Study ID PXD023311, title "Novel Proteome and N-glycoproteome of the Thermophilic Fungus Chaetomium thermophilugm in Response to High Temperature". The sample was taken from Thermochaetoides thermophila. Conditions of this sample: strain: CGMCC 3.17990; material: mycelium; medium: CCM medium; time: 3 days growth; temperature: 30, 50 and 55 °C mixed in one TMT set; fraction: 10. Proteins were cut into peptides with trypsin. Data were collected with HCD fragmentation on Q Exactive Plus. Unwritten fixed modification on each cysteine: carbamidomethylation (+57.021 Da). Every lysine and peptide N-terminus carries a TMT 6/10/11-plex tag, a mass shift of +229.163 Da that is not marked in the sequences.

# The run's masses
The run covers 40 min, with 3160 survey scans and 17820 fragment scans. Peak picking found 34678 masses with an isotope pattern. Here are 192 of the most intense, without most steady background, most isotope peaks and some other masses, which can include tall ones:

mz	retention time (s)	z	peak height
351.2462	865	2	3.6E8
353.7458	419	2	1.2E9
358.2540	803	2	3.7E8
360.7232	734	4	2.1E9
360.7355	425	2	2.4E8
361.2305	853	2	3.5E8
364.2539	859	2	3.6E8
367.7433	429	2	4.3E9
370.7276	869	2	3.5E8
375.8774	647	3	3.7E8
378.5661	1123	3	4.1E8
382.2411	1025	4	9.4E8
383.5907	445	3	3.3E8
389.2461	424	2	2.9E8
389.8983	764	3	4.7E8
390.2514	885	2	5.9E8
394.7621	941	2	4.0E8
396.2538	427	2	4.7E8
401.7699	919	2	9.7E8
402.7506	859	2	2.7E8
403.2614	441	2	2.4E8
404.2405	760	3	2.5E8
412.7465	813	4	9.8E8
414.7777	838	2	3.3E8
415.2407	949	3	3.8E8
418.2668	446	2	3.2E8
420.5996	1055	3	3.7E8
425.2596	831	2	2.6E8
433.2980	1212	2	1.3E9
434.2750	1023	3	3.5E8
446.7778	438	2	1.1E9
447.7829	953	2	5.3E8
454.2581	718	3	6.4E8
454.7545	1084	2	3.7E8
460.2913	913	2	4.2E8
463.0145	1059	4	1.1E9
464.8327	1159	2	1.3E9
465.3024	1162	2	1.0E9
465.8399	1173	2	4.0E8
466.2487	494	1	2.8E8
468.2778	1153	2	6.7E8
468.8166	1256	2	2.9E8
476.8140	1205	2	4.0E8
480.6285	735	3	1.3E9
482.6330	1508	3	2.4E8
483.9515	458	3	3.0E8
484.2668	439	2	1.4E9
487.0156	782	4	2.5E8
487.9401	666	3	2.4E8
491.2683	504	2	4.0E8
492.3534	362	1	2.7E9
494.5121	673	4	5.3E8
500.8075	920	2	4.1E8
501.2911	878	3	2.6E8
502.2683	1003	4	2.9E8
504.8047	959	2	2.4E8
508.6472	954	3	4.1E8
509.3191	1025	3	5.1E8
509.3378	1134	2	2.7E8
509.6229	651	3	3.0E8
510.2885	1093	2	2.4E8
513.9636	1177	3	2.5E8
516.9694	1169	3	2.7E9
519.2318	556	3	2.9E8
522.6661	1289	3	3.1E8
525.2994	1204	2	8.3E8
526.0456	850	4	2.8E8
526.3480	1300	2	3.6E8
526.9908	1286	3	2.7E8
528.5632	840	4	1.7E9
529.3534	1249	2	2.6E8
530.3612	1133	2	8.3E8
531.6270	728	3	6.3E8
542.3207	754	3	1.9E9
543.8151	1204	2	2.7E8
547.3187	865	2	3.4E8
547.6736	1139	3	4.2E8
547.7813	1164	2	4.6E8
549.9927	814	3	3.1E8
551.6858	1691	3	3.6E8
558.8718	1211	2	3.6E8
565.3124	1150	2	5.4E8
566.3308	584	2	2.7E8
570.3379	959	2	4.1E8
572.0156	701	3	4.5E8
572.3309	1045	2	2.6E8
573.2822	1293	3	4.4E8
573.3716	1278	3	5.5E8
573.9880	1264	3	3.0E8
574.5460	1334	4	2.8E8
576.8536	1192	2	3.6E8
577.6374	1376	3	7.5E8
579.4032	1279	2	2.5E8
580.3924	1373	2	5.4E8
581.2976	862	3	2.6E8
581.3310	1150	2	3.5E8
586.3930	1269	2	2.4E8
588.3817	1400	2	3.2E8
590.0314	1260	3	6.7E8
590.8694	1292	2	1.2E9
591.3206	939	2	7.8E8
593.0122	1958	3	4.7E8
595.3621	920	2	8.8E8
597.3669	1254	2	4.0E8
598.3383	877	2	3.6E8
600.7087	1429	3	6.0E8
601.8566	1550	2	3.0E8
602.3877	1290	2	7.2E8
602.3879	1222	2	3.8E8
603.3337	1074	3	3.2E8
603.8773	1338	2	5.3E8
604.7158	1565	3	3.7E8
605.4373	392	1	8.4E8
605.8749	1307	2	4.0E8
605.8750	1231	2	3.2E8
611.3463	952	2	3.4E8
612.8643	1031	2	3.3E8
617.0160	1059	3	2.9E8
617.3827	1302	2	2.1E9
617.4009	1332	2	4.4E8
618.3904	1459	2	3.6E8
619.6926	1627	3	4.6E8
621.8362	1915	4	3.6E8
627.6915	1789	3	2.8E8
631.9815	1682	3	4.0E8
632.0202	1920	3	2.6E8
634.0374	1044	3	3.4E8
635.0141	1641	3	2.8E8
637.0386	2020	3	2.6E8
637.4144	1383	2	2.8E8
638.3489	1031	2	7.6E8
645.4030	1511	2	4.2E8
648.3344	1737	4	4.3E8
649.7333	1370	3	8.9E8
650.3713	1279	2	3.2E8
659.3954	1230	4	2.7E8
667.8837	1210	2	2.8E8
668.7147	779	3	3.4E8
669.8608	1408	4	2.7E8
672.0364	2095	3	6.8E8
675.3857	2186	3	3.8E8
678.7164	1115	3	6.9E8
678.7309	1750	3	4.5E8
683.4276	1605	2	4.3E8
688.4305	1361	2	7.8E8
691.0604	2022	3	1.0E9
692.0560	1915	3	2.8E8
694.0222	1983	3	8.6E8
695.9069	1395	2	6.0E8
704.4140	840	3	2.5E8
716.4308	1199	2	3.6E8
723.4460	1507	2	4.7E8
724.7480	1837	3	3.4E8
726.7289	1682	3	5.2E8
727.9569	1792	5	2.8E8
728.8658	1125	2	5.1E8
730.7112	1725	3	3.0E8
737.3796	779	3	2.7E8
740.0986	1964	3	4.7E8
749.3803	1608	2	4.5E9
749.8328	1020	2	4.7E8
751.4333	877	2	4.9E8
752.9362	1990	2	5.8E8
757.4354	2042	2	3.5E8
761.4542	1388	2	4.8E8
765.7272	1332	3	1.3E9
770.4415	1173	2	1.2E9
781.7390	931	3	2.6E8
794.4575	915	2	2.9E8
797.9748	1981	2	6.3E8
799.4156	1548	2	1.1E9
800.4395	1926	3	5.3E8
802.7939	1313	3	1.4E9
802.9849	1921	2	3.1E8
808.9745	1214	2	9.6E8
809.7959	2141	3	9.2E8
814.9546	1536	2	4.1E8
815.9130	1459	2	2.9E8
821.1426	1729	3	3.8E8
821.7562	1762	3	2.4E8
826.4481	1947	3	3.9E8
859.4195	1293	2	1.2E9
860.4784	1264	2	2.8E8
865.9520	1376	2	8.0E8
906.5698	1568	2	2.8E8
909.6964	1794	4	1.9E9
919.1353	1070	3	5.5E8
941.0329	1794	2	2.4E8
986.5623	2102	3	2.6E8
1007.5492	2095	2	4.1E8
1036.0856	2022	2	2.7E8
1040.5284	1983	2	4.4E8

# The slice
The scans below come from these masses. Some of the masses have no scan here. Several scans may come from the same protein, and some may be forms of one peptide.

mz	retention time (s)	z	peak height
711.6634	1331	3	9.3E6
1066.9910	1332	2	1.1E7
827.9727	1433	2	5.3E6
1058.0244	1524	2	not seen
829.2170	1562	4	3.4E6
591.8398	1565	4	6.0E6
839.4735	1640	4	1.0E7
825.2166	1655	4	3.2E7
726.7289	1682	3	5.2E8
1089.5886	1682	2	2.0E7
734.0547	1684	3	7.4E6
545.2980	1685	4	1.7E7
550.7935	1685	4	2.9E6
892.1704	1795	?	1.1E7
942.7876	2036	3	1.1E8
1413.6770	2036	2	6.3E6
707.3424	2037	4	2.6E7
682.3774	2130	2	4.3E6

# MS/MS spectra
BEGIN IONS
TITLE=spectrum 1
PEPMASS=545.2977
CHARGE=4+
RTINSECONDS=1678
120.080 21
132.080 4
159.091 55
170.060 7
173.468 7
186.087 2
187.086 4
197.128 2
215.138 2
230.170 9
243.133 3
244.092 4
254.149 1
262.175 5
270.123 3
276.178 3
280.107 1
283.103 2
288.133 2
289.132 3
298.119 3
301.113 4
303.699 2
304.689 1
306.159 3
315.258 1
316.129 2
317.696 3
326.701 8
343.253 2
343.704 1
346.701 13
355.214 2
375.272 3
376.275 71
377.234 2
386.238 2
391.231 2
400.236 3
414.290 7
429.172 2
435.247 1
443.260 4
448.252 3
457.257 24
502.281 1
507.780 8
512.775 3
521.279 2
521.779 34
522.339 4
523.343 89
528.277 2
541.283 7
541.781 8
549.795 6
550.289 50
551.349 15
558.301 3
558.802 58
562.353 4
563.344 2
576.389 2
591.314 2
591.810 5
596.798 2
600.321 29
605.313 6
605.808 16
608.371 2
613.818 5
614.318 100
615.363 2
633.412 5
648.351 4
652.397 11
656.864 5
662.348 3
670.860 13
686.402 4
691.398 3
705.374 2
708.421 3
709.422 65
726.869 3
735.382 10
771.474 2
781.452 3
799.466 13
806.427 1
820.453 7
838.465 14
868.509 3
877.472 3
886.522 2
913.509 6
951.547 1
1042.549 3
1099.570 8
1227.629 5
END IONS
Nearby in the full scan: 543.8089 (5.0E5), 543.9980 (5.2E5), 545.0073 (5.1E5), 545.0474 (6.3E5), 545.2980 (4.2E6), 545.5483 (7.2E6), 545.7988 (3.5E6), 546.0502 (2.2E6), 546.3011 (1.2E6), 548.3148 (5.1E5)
Call: LAHTFNEGQIEWFK
Estimated probability: 99%
Annotated peaks:
b9^2 614.32
y2 523.34
y1 376.28
y3 709.42
Imm-W 159.09
b8^2 550.29
b7^2 521.78
b6^2 457.26
Imm-F 120.08
b9-17^2 605.81
b3 551.35
y4 838.47
b5 799.47
b10^2 670.86
y3-17^2 346.70
b4 652.40
b11^2 735.38
whole tag 230.17
b8-17^2 541.78
b8 1099.57
b4^2 326.70
y4-18 820.45
b8-18^2 541.28
b2 414.29
b9-18^2 605.31
b6 913.51
b9 1227.63
y2^2 262.18
NEG internal 301.11
NE internal 244.09
b7 1042.55
b11-17^2 726.87
b5^2 400.24
b10-17^2 662.35
IE internal 243.13
b3^2 276.18
b6-18^2 448.25
EW-18 internal 298.12
b5-18 781.45
b4-18^2 317.70
b7-18^2 512.78
GQ internal 186.09
NEGQ internal 429.17
b1 343.25
EW internal 316.13
y3^2 355.21
b5-18^2 391.23
NEG-18 internal 283.10
a5 771.47
EW-28 internal 288.13
IE-28 internal 215.14
a1 315.26
y5 951.55
Looks chimeric with: SQGLALSLGSLK, 3+, precursor 544.67. Ions: b3 502.28, y3 576.39, b4 615.36, y4 633.41, b5 686.40, b7 886.52

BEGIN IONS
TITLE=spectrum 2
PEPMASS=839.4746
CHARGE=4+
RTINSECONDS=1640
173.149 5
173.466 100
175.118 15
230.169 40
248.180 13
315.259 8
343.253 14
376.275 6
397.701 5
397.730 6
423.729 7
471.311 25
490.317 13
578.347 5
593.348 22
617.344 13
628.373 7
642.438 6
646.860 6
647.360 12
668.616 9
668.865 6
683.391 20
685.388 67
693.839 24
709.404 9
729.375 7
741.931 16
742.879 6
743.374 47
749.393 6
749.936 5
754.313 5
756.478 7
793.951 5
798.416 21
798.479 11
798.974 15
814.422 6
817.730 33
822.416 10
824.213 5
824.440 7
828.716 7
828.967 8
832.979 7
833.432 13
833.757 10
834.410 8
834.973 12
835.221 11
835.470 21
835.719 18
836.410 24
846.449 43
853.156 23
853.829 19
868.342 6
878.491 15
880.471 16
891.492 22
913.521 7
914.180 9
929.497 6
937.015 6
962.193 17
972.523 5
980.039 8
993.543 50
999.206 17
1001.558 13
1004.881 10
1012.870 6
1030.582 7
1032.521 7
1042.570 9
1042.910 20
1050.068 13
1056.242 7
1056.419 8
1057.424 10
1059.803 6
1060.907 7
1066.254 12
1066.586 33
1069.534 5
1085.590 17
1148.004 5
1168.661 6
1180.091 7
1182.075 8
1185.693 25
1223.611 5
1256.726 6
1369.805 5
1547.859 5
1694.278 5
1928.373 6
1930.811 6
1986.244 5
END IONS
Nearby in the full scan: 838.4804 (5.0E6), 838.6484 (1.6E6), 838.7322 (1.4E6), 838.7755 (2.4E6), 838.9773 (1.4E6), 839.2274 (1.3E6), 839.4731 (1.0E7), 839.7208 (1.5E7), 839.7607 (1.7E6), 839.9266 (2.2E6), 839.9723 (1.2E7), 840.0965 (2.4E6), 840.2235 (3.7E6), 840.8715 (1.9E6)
Call: no peptide assigned

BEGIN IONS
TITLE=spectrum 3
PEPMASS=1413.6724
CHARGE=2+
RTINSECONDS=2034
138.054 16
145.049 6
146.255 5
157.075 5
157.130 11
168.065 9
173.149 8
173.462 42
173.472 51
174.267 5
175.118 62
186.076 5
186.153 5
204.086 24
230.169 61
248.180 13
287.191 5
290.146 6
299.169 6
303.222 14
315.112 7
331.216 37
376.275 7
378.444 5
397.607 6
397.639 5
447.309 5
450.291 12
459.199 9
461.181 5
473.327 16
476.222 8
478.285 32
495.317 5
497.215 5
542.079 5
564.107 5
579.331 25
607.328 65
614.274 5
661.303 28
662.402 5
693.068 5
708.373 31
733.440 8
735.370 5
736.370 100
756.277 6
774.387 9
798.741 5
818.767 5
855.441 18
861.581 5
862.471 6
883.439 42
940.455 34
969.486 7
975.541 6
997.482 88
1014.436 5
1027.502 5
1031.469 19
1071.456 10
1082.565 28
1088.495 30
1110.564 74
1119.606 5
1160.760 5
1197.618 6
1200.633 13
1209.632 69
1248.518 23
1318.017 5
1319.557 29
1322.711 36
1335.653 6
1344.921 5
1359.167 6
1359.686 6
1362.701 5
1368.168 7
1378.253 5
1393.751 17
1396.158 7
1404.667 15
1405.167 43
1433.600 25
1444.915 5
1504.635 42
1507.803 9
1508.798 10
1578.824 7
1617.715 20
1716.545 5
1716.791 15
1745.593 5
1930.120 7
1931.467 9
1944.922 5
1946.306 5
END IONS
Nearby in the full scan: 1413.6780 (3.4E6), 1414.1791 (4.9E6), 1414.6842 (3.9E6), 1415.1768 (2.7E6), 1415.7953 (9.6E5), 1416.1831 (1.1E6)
Call: TFEEFGGIVLANACGPCIGQWDR
Estimated probability: 99%
Annotated peaks:
b4 736.37
b7 997.48
b8 1110.56
b9 1209.63
b3 607.33
y1 175.12
whole tag 230.17
p-17^2 1405.17
y13 1504.64
b5 883.44
b1 331.22
b10 1322.71
b6 940.46
b2 478.29
a4 708.37
y9 1088.50
y11 1319.56
y5 661.30
a8 1082.57
a3 579.33
y12 1433.60
y10 1248.52
y14 1617.72
y8 1031.47
a5 855.44
b11 1393.75
p-18^2 1404.67
y15 1716.79
a1 303.22
a2 450.29
y9-17 1071.46
b12+i 1508.80
b12 1507.80
y6 774.39
y3-17 459.20
y3 476.22
a7 969.49
b13 1578.82
CGP internal 315.11
LAN internal 299.17
y2 290.15
y8-17 1014.44

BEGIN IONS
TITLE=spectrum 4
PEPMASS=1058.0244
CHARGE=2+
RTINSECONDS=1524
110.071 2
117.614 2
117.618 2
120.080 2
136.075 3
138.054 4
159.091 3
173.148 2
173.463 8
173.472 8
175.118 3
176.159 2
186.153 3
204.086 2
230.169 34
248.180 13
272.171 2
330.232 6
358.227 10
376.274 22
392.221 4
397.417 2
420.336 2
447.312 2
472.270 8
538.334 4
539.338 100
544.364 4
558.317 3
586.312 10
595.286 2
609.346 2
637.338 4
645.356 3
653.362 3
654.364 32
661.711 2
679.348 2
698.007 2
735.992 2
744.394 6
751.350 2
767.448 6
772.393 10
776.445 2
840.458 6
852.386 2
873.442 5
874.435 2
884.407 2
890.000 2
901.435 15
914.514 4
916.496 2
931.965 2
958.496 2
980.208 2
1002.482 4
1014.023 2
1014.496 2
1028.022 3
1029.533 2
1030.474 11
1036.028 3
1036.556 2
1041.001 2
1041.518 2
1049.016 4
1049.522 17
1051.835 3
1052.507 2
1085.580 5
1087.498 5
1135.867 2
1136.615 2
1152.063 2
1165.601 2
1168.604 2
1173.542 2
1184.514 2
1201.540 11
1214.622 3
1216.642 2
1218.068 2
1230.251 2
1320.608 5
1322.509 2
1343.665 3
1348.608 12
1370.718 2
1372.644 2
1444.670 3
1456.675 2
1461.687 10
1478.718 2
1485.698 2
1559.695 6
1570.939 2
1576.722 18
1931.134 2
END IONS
Call: QNNWEEGNFIN(deam)YK
Estimated probability: 99%
Annotated peaks:
y2 539.34
whole tag 230.17
y3 654.36
y1 376.27
b11 1576.72
p-17^2 1049.52
b5 901.44
b9 1348.61
b6 1030.47
b8 1201.54
b3 586.31
b4 772.39
b1 358.23
b10 1461.69
b2 472.27
a4 744.39
y4 767.45
b11-17 1559.70
a1 330.23
y7 1085.58
b7 1087.50
a9 1320.61
a5 873.44
y5 914.51
p-18^2 1049.02
y3-17 637.34
a6 1002.48
y8 1214.62
y9 1343.67
Imm-W 159.09
Imm-Y 136.08
a3 558.32
b10-17 1444.67
b5-17 884.41
Imm-F 120.08
a8 1173.54
b8-17 1184.51

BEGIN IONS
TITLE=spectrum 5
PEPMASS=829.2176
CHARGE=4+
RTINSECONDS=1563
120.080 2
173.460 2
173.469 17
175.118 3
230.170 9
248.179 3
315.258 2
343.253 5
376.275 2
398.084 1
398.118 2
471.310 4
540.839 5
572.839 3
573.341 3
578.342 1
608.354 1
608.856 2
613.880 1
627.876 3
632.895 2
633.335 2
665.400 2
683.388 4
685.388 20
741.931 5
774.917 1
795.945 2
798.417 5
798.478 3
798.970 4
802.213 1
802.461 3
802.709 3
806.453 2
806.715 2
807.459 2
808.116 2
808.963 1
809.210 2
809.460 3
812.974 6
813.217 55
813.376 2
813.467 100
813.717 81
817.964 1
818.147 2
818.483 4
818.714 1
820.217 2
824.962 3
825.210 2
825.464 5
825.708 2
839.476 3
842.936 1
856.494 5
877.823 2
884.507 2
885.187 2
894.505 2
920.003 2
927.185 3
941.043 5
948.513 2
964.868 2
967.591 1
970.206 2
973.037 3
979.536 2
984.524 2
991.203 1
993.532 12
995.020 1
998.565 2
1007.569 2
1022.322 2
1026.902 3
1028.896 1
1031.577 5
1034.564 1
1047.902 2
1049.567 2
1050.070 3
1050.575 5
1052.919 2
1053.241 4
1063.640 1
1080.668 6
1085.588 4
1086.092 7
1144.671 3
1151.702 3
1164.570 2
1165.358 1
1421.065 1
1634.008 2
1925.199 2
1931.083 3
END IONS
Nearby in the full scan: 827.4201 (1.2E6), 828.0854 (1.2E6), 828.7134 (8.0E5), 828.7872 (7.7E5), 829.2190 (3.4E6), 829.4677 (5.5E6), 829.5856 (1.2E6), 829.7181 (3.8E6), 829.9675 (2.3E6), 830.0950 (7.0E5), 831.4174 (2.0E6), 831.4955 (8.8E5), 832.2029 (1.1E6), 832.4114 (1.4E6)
Call: IQPDDKVDILCTELAPGKPITM(ox)R
Estimated probability: 99%
Annotated peaks:
p-64^4+i 813.47
p-64^4+2i 813.72
p-64^4 813.22
b8^2 685.39
b13^2 993.53
whole tag 230.17
b15^2+i 1086.09
y8-64 1080.67
b9^2 741.93
b1 343.25
y8-64^2 540.84
b5 798.42
p-17^4+2i 825.46
y15-64^2 941.04
b14^2+i 1050.58
b4 683.39
b15^2 1085.59
b2 471.31
b10^2 798.48
b7^2 627.88
y1 175.12
y9-64 1151.70
y8 1144.67
b14^2 1050.07
p-17^4 824.96
y15^2 973.04
y8^2+i 573.34
y8^2 572.84
y18^3 839.48
p-17^4+3i 825.71
b18^3 894.51
y19^3 877.82
p-17^4+i 825.21
a1 315.26
y5 633.34
y9^2+i 608.86
b13-18^2 984.52
b12-18^2 920.00
y21^3 948.51
y22^3 991.20
b6^2 578.34
y9^2 608.35

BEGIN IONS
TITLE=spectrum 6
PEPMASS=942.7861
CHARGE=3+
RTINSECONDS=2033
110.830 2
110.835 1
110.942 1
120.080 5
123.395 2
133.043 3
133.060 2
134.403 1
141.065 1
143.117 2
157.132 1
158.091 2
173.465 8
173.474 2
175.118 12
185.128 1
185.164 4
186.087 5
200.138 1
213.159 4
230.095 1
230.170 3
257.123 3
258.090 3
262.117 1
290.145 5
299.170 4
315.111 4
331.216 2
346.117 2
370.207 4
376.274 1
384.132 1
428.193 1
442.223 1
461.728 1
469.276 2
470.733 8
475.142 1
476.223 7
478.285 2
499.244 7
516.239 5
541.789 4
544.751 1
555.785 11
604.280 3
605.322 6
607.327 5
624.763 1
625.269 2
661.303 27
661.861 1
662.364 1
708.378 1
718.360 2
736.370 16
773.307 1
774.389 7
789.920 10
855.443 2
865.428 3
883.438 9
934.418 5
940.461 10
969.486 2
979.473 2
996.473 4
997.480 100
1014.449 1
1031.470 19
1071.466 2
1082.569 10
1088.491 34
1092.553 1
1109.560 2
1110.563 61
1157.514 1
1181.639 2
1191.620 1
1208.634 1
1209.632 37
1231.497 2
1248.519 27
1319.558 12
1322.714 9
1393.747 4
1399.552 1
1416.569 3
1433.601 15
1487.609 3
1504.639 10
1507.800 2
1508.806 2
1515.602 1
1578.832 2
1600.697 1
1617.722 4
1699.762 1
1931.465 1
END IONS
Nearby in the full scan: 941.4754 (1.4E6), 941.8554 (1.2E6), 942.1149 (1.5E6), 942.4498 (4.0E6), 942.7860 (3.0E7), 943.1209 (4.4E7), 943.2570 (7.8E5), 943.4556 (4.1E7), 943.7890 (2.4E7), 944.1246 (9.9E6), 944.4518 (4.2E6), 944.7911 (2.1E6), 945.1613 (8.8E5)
The same neutral mass as scan 3, in a different charge state and at about the same time. The peaks in common include that scan's y6, y8, y9, y10, y11, y12, y13 and y14.
Call: TFEEFGGIVLANACGPCIGQWDR
Estimated probability: 99%
Annotated peaks:
b7 997.48
b8 1110.56
b9 1209.63
y9 1088.49
y10 1248.52
y5 661.30
y8 1031.47
b4 736.37
y12 1433.60
y11 1319.56
y1 175.12
b6 940.46
a8 1082.57
y13 1504.64
b5 883.44
b10 1322.71
y3 476.22
y6 774.39
y8^2 516.24
b3 607.33
AN internal 186.09
y2 290.15
y7 934.42
Imm-F 120.08
b11 1393.75
CGP internal 315.11
LANA internal 370.21
y14 1617.72
IV internal 213.16
IV-28 internal 185.16
LAN internal 299.17
Imm-C(cam) 133.04
PC internal 258.09
ANA internal 257.12
y12-17 1416.57
y4 604.28
y13-17 1487.61
b5-18 865.43
whole tag 230.17
y10-17 1231.50
b4-18 718.36
b2 478.29
y9-17 1071.47
b1 331.22
b12+i 1508.81
b7-18 979.47
b13 1578.83
y1-17 158.09
b12 1507.80
a7 969.49
a9 1181.64
a5 855.44
y10^2+i 625.27
NAC internal 346.12
y10^2 624.76
y14-17 1600.70
LA internal 185.13
y9^2 544.75
y8-17 1014.45
a4 708.38
b9-18 1191.62
PC-28 internal 230.10
FGG internal 262.12
b8-18 1092.55
CGPC internal 475.14
LA-28 internal 157.13
GPCI internal 428.19
y15-17 1699.76

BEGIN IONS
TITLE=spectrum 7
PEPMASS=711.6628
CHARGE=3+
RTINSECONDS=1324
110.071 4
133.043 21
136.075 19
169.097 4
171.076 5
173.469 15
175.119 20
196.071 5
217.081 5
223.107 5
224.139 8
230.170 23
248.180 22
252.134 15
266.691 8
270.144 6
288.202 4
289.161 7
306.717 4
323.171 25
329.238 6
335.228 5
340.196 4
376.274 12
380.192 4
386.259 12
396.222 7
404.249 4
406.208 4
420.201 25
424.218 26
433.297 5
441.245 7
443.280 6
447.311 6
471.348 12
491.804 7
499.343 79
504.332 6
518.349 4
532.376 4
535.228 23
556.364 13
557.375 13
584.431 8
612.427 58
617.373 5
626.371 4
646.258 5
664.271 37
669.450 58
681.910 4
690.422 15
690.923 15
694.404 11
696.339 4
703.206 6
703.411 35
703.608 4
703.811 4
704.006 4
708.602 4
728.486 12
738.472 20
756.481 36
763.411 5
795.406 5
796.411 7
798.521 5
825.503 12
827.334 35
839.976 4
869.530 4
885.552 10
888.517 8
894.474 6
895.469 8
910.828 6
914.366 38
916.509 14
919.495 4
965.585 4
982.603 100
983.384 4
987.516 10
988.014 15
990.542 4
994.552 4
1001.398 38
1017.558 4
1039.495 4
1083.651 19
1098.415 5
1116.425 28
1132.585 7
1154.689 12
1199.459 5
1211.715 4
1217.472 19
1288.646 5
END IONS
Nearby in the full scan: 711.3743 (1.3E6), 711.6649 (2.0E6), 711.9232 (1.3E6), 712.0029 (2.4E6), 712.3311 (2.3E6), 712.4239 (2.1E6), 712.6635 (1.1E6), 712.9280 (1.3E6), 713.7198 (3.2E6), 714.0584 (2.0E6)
Call: VGLIGSCTN(deam)SSYEDMNR
Estimated probability: 99%
Annotated peaks:
b3 499.34
b4 612.43
b5 669.45
y7 914.37
y8 1001.40
y5 664.27
b6 756.48
y6 827.33
y9 1116.43
y3 420.20
y4 535.23
whole tag 230.17
Imm-C(cam) 133.04
y1 175.12
b6-18 738.47
Imm-Y 136.08
y10 1217.47
b7 916.51
a3 471.35
b2 386.26
a6 728.49
a4 584.43
a7 888.52
b9 1132.59
y2 289.16
b1 329.24
y9-18 1098.42
y10-18 1199.46
b11-18 1288.65
TN(deam) internal 217.08
y5-18 646.26
b8 1017.56
y8-18 983.38

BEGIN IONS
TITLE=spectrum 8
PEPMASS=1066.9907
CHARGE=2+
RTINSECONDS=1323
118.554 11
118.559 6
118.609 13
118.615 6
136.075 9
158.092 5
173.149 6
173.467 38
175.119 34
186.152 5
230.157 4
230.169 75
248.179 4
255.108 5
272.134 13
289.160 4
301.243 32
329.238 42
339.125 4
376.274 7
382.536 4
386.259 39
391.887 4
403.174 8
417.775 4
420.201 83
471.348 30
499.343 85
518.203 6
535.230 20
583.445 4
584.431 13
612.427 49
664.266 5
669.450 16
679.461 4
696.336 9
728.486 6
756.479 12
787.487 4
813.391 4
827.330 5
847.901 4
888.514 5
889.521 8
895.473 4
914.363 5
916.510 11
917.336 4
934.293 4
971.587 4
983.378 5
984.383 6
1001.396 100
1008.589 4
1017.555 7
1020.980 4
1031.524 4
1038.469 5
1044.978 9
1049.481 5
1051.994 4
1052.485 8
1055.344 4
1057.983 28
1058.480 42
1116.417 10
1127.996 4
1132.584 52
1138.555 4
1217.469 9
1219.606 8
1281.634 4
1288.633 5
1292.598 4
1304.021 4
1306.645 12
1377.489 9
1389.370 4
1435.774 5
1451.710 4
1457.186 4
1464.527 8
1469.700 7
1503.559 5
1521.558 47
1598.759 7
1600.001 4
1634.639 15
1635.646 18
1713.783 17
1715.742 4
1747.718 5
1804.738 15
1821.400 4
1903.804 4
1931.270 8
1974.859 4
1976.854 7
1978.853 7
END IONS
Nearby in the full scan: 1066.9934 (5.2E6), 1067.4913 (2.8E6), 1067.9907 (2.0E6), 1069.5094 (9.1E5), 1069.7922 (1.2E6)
The same neutral mass as scan 7, at another charge and at about the same time. Recurring here: that scan's y3, y4, y5, y6, y7, y8, y9 and y10.
Call: VGLIGSCTN(deam)SSYEDMNR
Estimated probability: 99%
Annotated peaks:
y8 1001.40
b3 499.34
y3 420.20
whole tag 230.17
b9 1132.58
b4 612.43
y13 1521.56
p-17^2 1058.48
b1 329.24
b2 386.26
y1 175.12
a1 301.24
a3 471.35
p-18^2 1057.98
y4 535.23
y14+i 1635.65
b14 1713.78
b5 669.45
y14 1634.64
y16 1804.74
a4 584.43
y2-17 272.13
b11 1306.65
b6 756.48
b7 916.51
y9 1116.42
y10 1217.47
Imm-Y 136.08
y11 1377.49
y12 1464.53
b10 1219.61
y3-17 403.17
b13 1598.76
b12 1469.70
b8 1017.56
a6 728.49
y4-17 518.20
y8-18+i 984.38
y8-18 983.38
b11-18 1288.63
y6 827.33
y1-17 158.09
y15 1747.72
a7 888.51
y7 914.36
y5 664.27
y2 289.16
b12-18 1451.71

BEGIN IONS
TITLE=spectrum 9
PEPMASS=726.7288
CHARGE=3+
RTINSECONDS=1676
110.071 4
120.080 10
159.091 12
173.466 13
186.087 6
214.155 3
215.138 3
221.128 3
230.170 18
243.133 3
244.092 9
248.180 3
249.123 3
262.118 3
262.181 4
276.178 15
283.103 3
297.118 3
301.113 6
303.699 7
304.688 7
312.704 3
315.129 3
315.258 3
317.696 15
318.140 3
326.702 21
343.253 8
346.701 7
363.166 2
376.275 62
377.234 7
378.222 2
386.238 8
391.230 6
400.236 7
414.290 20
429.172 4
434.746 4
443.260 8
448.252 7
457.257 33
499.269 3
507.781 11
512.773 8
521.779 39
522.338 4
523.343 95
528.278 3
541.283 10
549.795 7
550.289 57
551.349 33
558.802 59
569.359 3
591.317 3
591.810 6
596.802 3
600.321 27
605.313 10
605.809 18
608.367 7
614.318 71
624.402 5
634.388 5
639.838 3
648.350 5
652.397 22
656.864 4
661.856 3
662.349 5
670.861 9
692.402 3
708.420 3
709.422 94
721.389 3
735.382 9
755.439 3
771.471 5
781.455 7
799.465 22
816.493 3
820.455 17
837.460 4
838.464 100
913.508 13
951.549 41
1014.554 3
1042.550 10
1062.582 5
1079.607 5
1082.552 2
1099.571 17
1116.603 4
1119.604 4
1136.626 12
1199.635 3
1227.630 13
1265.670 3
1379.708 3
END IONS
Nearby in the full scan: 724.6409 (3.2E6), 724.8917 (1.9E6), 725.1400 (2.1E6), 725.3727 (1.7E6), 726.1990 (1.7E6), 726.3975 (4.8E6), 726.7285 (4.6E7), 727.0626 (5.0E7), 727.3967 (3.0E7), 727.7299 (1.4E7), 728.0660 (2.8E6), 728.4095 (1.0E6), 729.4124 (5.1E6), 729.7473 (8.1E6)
Same neutral mass as scan 1, at another charge and at about the same time. The peaks in common include scan 1's b9^2, b10^2, b11^2, y1, y2, y3, y4 and y5.
Call: LAHTFNEGQIEWFK
Estimated probability: 99%
Annotated peaks:
y4 838.46
y2 523.34
y3 709.42
b9^2 614.32
y1 376.28
b8^2 550.29
y5 951.55
b7^2 521.78
b6^2 457.26
b3 551.35
b4 652.40
b5 799.47
b4^2 326.70
b2 414.29
whole tag 230.17
b9-17^2 605.81
b8 1099.57
y4-18 820.46
b3^2 276.18
b4-18^2 317.70
b6 913.51
b9 1227.63
y7 1136.63
Imm-W 159.09
Imm-F 120.08
b8-18^2 541.28
b9-18^2 605.31
b7 1042.55
b10^2 670.86
NE internal 244.09
b11^2 735.38
b1 343.25
b7-18^2 512.77
b5^2 400.24
b6-18^2 448.25
y3-17^2 346.70
b5-18 781.46
b5-18^2 391.23
GQ internal 186.09
NEG internal 301.11
a5 771.47
y6-17 1062.58
a4 624.40
b10-17^2 662.35
y6 1079.61
b4-18 634.39
NEGQ internal 429.17
Imm-H 110.07
y7-17 1119.60
IE internal 243.13
IE-28 internal 215.14
a9 1199.64
EGQ-18 internal 297.12
NEG-18 internal 283.10
FN internal 262.12
EGQ internal 315.13
a7 1014.55
y3-17 692.40
y8 1265.67
y9 1379.71
b10-18^2 661.86
TF internal 249.12
a1 315.26
TF-28 internal 221.13
b8-17 1082.55
TFN internal 363.17

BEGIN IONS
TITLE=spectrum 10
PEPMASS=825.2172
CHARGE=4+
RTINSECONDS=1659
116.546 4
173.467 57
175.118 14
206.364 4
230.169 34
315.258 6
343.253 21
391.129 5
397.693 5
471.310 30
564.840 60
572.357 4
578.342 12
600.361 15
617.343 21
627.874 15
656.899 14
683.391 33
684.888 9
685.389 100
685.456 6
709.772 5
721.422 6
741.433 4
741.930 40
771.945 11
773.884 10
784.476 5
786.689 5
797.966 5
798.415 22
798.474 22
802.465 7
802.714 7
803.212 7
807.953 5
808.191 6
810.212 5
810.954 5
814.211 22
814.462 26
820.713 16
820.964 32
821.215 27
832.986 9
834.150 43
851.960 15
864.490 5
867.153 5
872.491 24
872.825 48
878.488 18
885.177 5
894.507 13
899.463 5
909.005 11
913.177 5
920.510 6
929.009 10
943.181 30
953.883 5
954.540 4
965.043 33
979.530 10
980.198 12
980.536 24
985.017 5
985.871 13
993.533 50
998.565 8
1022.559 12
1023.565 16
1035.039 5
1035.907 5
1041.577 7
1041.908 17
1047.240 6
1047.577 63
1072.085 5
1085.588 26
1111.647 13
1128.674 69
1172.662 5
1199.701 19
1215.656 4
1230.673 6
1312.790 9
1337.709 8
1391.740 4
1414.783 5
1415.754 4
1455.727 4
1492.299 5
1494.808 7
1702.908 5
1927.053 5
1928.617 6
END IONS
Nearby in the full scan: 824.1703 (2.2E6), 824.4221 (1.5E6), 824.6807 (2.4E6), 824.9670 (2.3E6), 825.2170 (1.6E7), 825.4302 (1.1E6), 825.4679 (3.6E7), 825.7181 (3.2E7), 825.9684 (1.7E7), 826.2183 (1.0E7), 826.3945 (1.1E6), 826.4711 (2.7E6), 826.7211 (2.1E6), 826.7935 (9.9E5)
Compared with scan 5, the neutral mass is about 16.00 Da lighter. Shared peaks include scan 5's b7^2, b8^2, b9^2, b10^2, b13^2, b15^2, b18^3 and y1. Shifted by that mass, divided by the ion's charge: that scan's y5 to 617.34, y8 to 1128.67, y8^2 to 564.84, y9^2 to 600.36, y15^2 to 965.04.
Call: IQPDDKVDILCTELAPGKPITMR
Estimated probability: 99%
Annotated peaks:
b8^2 685.39
y8 1128.67
y8^2 564.84
b13^2 993.53
y19^3+i 872.83
y18^3 834.15
b9^2 741.93
whole tag 230.17
y15^2 965.04
b4 683.39
p-17^4 820.96
y21^3 943.18
b2 471.31
p-17^4+i 821.22
b15^2 1085.59
y19^3 872.49
b5 798.42
b10^2 798.47
b1 343.25
y5 617.34
y9 1199.70
b11^2 878.49
b22^3 1041.91
p-18^4 820.71
y13^2 851.96
b7^2 627.87
y9^2 600.36
y1 175.12
y10^2 656.90
y22^3 985.87
y8-17 1111.65
b18^3 894.51
b6^2 578.34
y16^2 1022.56
y12^2 771.95
b12^2 929.01
y10 1312.79
y11^2 721.42
a1 315.26
CTE internal 391.13
y17^2 1072.09
b13-17^2 985.02
PDDKVD internal 899.46
y13 1702.91
DKV internal 572.36

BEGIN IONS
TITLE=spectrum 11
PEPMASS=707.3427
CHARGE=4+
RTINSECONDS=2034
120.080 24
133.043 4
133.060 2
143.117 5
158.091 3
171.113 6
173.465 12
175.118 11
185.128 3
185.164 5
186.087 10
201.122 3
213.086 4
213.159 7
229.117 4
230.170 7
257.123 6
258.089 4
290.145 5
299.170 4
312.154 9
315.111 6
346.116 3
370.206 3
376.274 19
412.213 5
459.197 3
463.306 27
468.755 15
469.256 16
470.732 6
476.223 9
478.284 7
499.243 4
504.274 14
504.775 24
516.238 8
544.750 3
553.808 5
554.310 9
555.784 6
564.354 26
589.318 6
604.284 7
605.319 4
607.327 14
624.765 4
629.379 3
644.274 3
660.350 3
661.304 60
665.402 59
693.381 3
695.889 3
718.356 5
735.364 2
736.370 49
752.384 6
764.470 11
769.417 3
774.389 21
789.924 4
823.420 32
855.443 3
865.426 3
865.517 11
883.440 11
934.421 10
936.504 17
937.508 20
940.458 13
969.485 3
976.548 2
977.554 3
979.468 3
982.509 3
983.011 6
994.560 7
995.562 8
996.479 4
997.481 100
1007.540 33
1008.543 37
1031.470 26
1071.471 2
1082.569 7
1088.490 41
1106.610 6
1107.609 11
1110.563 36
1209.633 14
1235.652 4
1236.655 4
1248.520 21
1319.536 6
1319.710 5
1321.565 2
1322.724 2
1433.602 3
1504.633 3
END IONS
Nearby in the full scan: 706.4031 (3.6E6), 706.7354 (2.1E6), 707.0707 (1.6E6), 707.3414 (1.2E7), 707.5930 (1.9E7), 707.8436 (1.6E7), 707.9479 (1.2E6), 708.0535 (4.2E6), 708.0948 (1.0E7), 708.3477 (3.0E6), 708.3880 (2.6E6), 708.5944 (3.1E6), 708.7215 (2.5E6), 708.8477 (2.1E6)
Same neutral mass as scan 6, at another charge and at about the same time. The peaks in common include that scan's y8, y8^2, y9, y9^2, y10, y10^2, y12 and y13.
Call: TFEEFGGIVLANACGPCIGQWDR
Estimated probability: 99%
Annotated peaks:
b7 997.48
y5 661.30
b4 736.37
y9 1088.49
b8 1110.56
y8 1031.47
Imm-F 120.08
y10 1248.52
y6 774.39
b3 607.33
b9 1209.63
b6 940.46
b5 883.44
y1 175.12
AN internal 186.09
y7 934.42
y3 476.22
y8^2 516.24
a8 1082.57
y4 604.28
IV internal 213.16
b2 478.28
whole tag 230.17
b3-18 589.32
GI internal 171.11
ANA internal 257.12
CGP internal 315.11
y2 290.15
GI-28 internal 143.12
IV-28 internal 185.16
b4-18 718.36
Imm-C(cam) 133.04
LAN internal 299.17
PC internal 258.09
y10^2 624.77
y12 1433.60
LANA internal 370.21
LA internal 185.13
a7 969.49
a5 855.44
NAC internal 346.12
b7-18 979.47
b5-18 865.43
y9^2 544.75
y3-17 459.20
y13 1504.63
y1-17 158.09
y5-17 644.27
y9-17 1071.47
b10 1322.72

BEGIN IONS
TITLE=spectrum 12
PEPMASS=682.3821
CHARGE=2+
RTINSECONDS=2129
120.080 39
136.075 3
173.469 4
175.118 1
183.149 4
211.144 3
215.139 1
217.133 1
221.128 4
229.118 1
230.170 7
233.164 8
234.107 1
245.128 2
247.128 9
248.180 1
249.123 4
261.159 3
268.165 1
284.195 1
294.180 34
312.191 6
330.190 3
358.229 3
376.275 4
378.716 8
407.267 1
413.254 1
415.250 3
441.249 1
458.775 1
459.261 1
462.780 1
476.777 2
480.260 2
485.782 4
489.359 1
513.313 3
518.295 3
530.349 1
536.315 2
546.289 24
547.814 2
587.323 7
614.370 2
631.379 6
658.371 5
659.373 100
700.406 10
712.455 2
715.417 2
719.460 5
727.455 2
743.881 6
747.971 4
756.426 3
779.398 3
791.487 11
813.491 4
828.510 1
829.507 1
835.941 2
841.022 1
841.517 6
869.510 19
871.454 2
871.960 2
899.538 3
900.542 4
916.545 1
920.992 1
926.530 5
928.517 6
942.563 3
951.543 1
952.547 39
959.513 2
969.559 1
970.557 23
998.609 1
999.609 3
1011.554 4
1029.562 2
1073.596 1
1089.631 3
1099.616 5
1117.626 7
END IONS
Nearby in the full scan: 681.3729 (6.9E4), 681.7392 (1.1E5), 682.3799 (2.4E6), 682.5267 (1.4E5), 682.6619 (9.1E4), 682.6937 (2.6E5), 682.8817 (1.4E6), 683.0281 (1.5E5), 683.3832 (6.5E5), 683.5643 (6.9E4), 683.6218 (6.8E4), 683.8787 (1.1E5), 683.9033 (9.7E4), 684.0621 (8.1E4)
Call: QGMLPLTFID
Estimated probability: 90%
Annotated peaks:
b4 659.37
Imm-F 120.08
b7-18 952.55
PLT-18 internal 294.18
b3 546.29
b7 970.56
b6 869.51
y2 247.13
FI-28 internal 233.16
b8 1117.63
whole tag 230.17
a4 631.38
a6 841.52
PLT internal 312.19
b8-18 1099.62
TF-28 internal 221.13
TF internal 249.12
LP-28 internal 183.15
LP internal 211.14
b5 756.43
FI internal 261.16
a3 518.30
b2 415.25
a8 1089.63
a7 942.56
b1 358.23
LT internal 215.14
y2-18 229.12
PLTF internal 459.26

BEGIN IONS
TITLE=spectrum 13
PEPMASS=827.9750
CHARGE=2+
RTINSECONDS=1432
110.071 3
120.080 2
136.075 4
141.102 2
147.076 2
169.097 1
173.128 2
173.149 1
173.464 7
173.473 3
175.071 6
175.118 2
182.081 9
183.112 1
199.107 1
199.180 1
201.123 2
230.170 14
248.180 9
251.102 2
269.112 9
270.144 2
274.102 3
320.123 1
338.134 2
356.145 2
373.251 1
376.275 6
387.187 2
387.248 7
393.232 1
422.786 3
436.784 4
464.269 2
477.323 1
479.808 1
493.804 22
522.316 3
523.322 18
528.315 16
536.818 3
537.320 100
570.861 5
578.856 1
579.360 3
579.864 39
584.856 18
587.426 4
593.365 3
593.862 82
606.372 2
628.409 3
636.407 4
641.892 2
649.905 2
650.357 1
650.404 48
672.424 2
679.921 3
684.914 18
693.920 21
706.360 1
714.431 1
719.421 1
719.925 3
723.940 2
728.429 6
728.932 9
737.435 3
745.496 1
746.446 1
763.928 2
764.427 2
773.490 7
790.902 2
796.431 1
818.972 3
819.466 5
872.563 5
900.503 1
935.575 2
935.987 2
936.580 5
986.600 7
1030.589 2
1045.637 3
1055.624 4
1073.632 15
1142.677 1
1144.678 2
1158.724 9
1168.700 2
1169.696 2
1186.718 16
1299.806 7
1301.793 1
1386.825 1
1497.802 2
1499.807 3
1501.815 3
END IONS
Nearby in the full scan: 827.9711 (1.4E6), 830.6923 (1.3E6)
Call: KGEVNSIISSY
Estimated probability: 99%
Annotated peaks:
b6^2 537.32
b7^2 593.86
b8^2 650.40
b5^2 493.80
b9^2 693.92
b7-18^2 584.86
b9-18^2 684.91
b6-18^2 528.32
b7 1186.72
b6 1073.63
whole tag 230.17
a7 1158.72
y1 182.08
y2 269.11
b10-18^2+i 728.93
b5 986.60
b3 773.49
b8 1299.81
b10-18^2 728.43
SS internal 175.07
p-17^2 819.47
b4 872.56
Imm-Y 136.08
b1 587.43
b6-18 1055.62
p-18^2 818.97
b10^2 737.44
a6 1045.64
y3 356.15
SI internal 201.12
y2-18 251.10
SS-28 internal 147.08
b7-17 1169.70
SI-28 internal 173.13
b7-18 1168.70
y3-18 338.13
b8-17^2 641.89
a3 745.50
SI-18 internal 183.11
b9 1386.83

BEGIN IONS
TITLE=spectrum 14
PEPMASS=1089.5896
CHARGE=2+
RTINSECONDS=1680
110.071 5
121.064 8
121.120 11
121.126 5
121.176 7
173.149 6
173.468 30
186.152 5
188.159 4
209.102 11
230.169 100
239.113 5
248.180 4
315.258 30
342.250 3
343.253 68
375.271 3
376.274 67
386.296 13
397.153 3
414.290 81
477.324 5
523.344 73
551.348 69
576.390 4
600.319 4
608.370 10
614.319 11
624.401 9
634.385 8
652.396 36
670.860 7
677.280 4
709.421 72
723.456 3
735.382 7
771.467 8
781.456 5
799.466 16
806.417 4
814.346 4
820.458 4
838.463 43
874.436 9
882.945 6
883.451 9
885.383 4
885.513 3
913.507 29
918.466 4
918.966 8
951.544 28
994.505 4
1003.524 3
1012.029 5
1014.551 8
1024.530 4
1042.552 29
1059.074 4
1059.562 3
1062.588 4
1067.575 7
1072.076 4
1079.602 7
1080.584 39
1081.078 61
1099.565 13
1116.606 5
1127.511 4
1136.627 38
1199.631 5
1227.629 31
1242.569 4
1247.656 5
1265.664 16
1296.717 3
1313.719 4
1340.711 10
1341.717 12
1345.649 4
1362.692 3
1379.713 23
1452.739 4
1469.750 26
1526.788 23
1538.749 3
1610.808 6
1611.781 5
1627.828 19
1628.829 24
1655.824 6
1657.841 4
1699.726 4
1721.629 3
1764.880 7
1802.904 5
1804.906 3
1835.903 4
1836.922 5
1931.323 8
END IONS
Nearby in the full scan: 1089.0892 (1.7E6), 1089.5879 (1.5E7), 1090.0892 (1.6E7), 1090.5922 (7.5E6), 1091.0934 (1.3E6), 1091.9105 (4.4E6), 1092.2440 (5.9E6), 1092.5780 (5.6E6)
The same neutral mass as scan 9, at another charge and at about the same time. Shared peaks include that scan's y2, y3, y4, y5, y6, y7, y8 and y9.
Call: LAHTFNEGQIEWFK
Estimated probability: 99%
Annotated peaks:
whole tag 230.17
b2 414.29
y2 523.34
y3 709.42
b3 551.35
b1 343.25
y1 376.27
p-17^2 1081.08
y4 838.46
p-18^2 1080.58
y7 1136.63
b4 652.40
b9 1227.63
a1 315.26
b7 1042.55
b6 913.51
y5 951.54
b11 1469.75
y11+i 1628.83
y10 1526.79
y9 1379.71
y11 1627.83
y8 1265.66
b5 799.47
b8 1099.57
a2 386.30
b10+i 1341.72
AH internal 209.10
b9^2 614.32
b10 1340.71
y12^2+i 883.45
y12-17^2 874.44
a4 624.40
a5 771.47
y13^2+i 918.97
b4-18 634.39
a7 1014.55
b10^2 670.86
b11^2 735.38
y6 1079.60
y12 1764.88
y12^2 882.95
y11-17 1610.81
b12 1655.82
Imm-H 110.07
y8-18 1247.66
HT internal 239.11
b5-18 781.46
a9 1199.63
b13 1802.90
y13^2 918.47
y4-18 820.46
b7-18 1024.53
b11-17 1452.74
y6-17 1062.59
y13 1835.90
y9-17 1362.69
a6 885.51

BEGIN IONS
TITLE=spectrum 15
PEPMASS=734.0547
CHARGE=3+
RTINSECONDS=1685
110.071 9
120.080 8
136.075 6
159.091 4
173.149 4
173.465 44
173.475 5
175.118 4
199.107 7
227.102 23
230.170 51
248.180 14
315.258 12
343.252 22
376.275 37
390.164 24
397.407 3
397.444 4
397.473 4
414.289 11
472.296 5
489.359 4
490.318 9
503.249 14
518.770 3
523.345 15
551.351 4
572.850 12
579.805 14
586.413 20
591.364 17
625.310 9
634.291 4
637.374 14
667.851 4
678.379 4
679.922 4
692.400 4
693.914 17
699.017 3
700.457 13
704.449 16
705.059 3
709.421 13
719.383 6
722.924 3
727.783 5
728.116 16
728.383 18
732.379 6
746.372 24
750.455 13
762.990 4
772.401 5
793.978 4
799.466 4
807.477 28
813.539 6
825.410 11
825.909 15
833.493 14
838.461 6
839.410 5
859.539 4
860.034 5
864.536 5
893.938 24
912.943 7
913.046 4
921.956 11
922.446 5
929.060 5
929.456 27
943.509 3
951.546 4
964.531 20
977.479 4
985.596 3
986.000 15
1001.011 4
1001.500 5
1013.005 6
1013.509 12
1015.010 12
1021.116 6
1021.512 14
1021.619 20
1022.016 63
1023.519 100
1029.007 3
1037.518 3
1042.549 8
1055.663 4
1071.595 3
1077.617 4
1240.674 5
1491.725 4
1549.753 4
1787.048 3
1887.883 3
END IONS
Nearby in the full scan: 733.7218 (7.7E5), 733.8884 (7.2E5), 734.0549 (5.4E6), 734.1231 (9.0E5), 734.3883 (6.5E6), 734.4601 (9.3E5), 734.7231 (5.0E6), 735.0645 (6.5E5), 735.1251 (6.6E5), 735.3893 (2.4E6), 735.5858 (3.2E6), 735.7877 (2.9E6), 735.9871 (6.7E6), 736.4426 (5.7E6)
Call: no confident match

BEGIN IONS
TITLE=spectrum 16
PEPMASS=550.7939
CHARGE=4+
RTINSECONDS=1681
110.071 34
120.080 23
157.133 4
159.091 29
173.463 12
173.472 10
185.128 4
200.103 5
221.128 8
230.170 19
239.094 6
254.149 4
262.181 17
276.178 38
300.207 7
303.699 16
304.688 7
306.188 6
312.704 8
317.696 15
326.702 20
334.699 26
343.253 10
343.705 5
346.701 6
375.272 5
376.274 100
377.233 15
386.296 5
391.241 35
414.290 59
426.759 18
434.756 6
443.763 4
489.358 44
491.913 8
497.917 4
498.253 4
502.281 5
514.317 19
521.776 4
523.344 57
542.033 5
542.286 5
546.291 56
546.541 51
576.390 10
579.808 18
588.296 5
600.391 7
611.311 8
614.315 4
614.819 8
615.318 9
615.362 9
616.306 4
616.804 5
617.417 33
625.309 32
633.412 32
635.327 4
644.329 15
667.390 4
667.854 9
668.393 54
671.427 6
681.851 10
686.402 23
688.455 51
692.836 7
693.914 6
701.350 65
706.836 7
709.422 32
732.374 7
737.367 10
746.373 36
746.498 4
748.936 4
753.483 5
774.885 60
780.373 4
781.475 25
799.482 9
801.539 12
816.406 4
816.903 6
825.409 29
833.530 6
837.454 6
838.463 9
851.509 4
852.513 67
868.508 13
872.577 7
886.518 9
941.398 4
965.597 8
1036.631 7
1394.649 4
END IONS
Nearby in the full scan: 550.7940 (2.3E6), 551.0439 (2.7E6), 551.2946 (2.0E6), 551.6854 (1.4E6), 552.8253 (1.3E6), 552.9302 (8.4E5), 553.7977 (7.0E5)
Call: no peptide assigned

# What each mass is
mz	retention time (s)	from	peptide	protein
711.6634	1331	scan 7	VGLIGSCTN(deam)SSYEDMNR	Aconitate hydratase, mitochondrial (G0SB45)
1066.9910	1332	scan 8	VGLIGSCTN(deam)SSYEDMNR	Aconitate hydratase, mitochondrial (G0SB45)
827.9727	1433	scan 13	KGEVNSIISSY	Aconitate hydratase, mitochondrial (G0SB45)
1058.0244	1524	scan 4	QNNWEEGNFIN(deam)YK	Aconitate hydratase, mitochondrial (G0SB45)
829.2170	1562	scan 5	IQPDDKVDILCTELAPGKPITM(ox)R	Aconitate hydratase, mitochondrial (G0SB45)
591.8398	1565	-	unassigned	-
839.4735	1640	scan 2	unassigned	-
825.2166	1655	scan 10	IQPDDKVDILCTELAPGKPITMR	Aconitate hydratase, mitochondrial (G0SB45)
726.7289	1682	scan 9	LAHTFNEGQIEWFK	Aconitate hydratase, mitochondrial (G0SB45)
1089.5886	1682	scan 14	LAHTFNEGQIEWFK	Aconitate hydratase, mitochondrial (G0SB45)
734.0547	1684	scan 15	unassigned	-
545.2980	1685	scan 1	LAHTFNEGQIEWFK	Aconitate hydratase, mitochondrial (G0SB45)
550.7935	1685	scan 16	unassigned	-
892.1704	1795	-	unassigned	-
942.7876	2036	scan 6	TFEEFGGIVLANACGPCIGQWDR	Aconitate hydratase, mitochondrial (G0SB45)
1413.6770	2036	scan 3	TFEEFGGIVLANACGPCIGQWDR	Aconitate hydratase, mitochondrial (G0SB45)
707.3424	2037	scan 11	TFEEFGGIVLANACGPCIGQWDR	Aconitate hydratase, mitochondrial (G0SB45)
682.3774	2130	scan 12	QGMLPLTFID	Aconitate hydratase, mitochondrial (G0SB45)

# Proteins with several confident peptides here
- Scans 1, 3, 4, 5, 6, 7, 8, 9, 10, 11, 12, 13 and 14: 7 peptides of Aconitate hydratase, mitochondrial (CTHT_0048840, G0SB45, Chaetomium thermophilum). These scans cover residues 40-52, 363-379, 419-441, 446-456, 686-695, 702-724 and 737-750 of its 764 residues.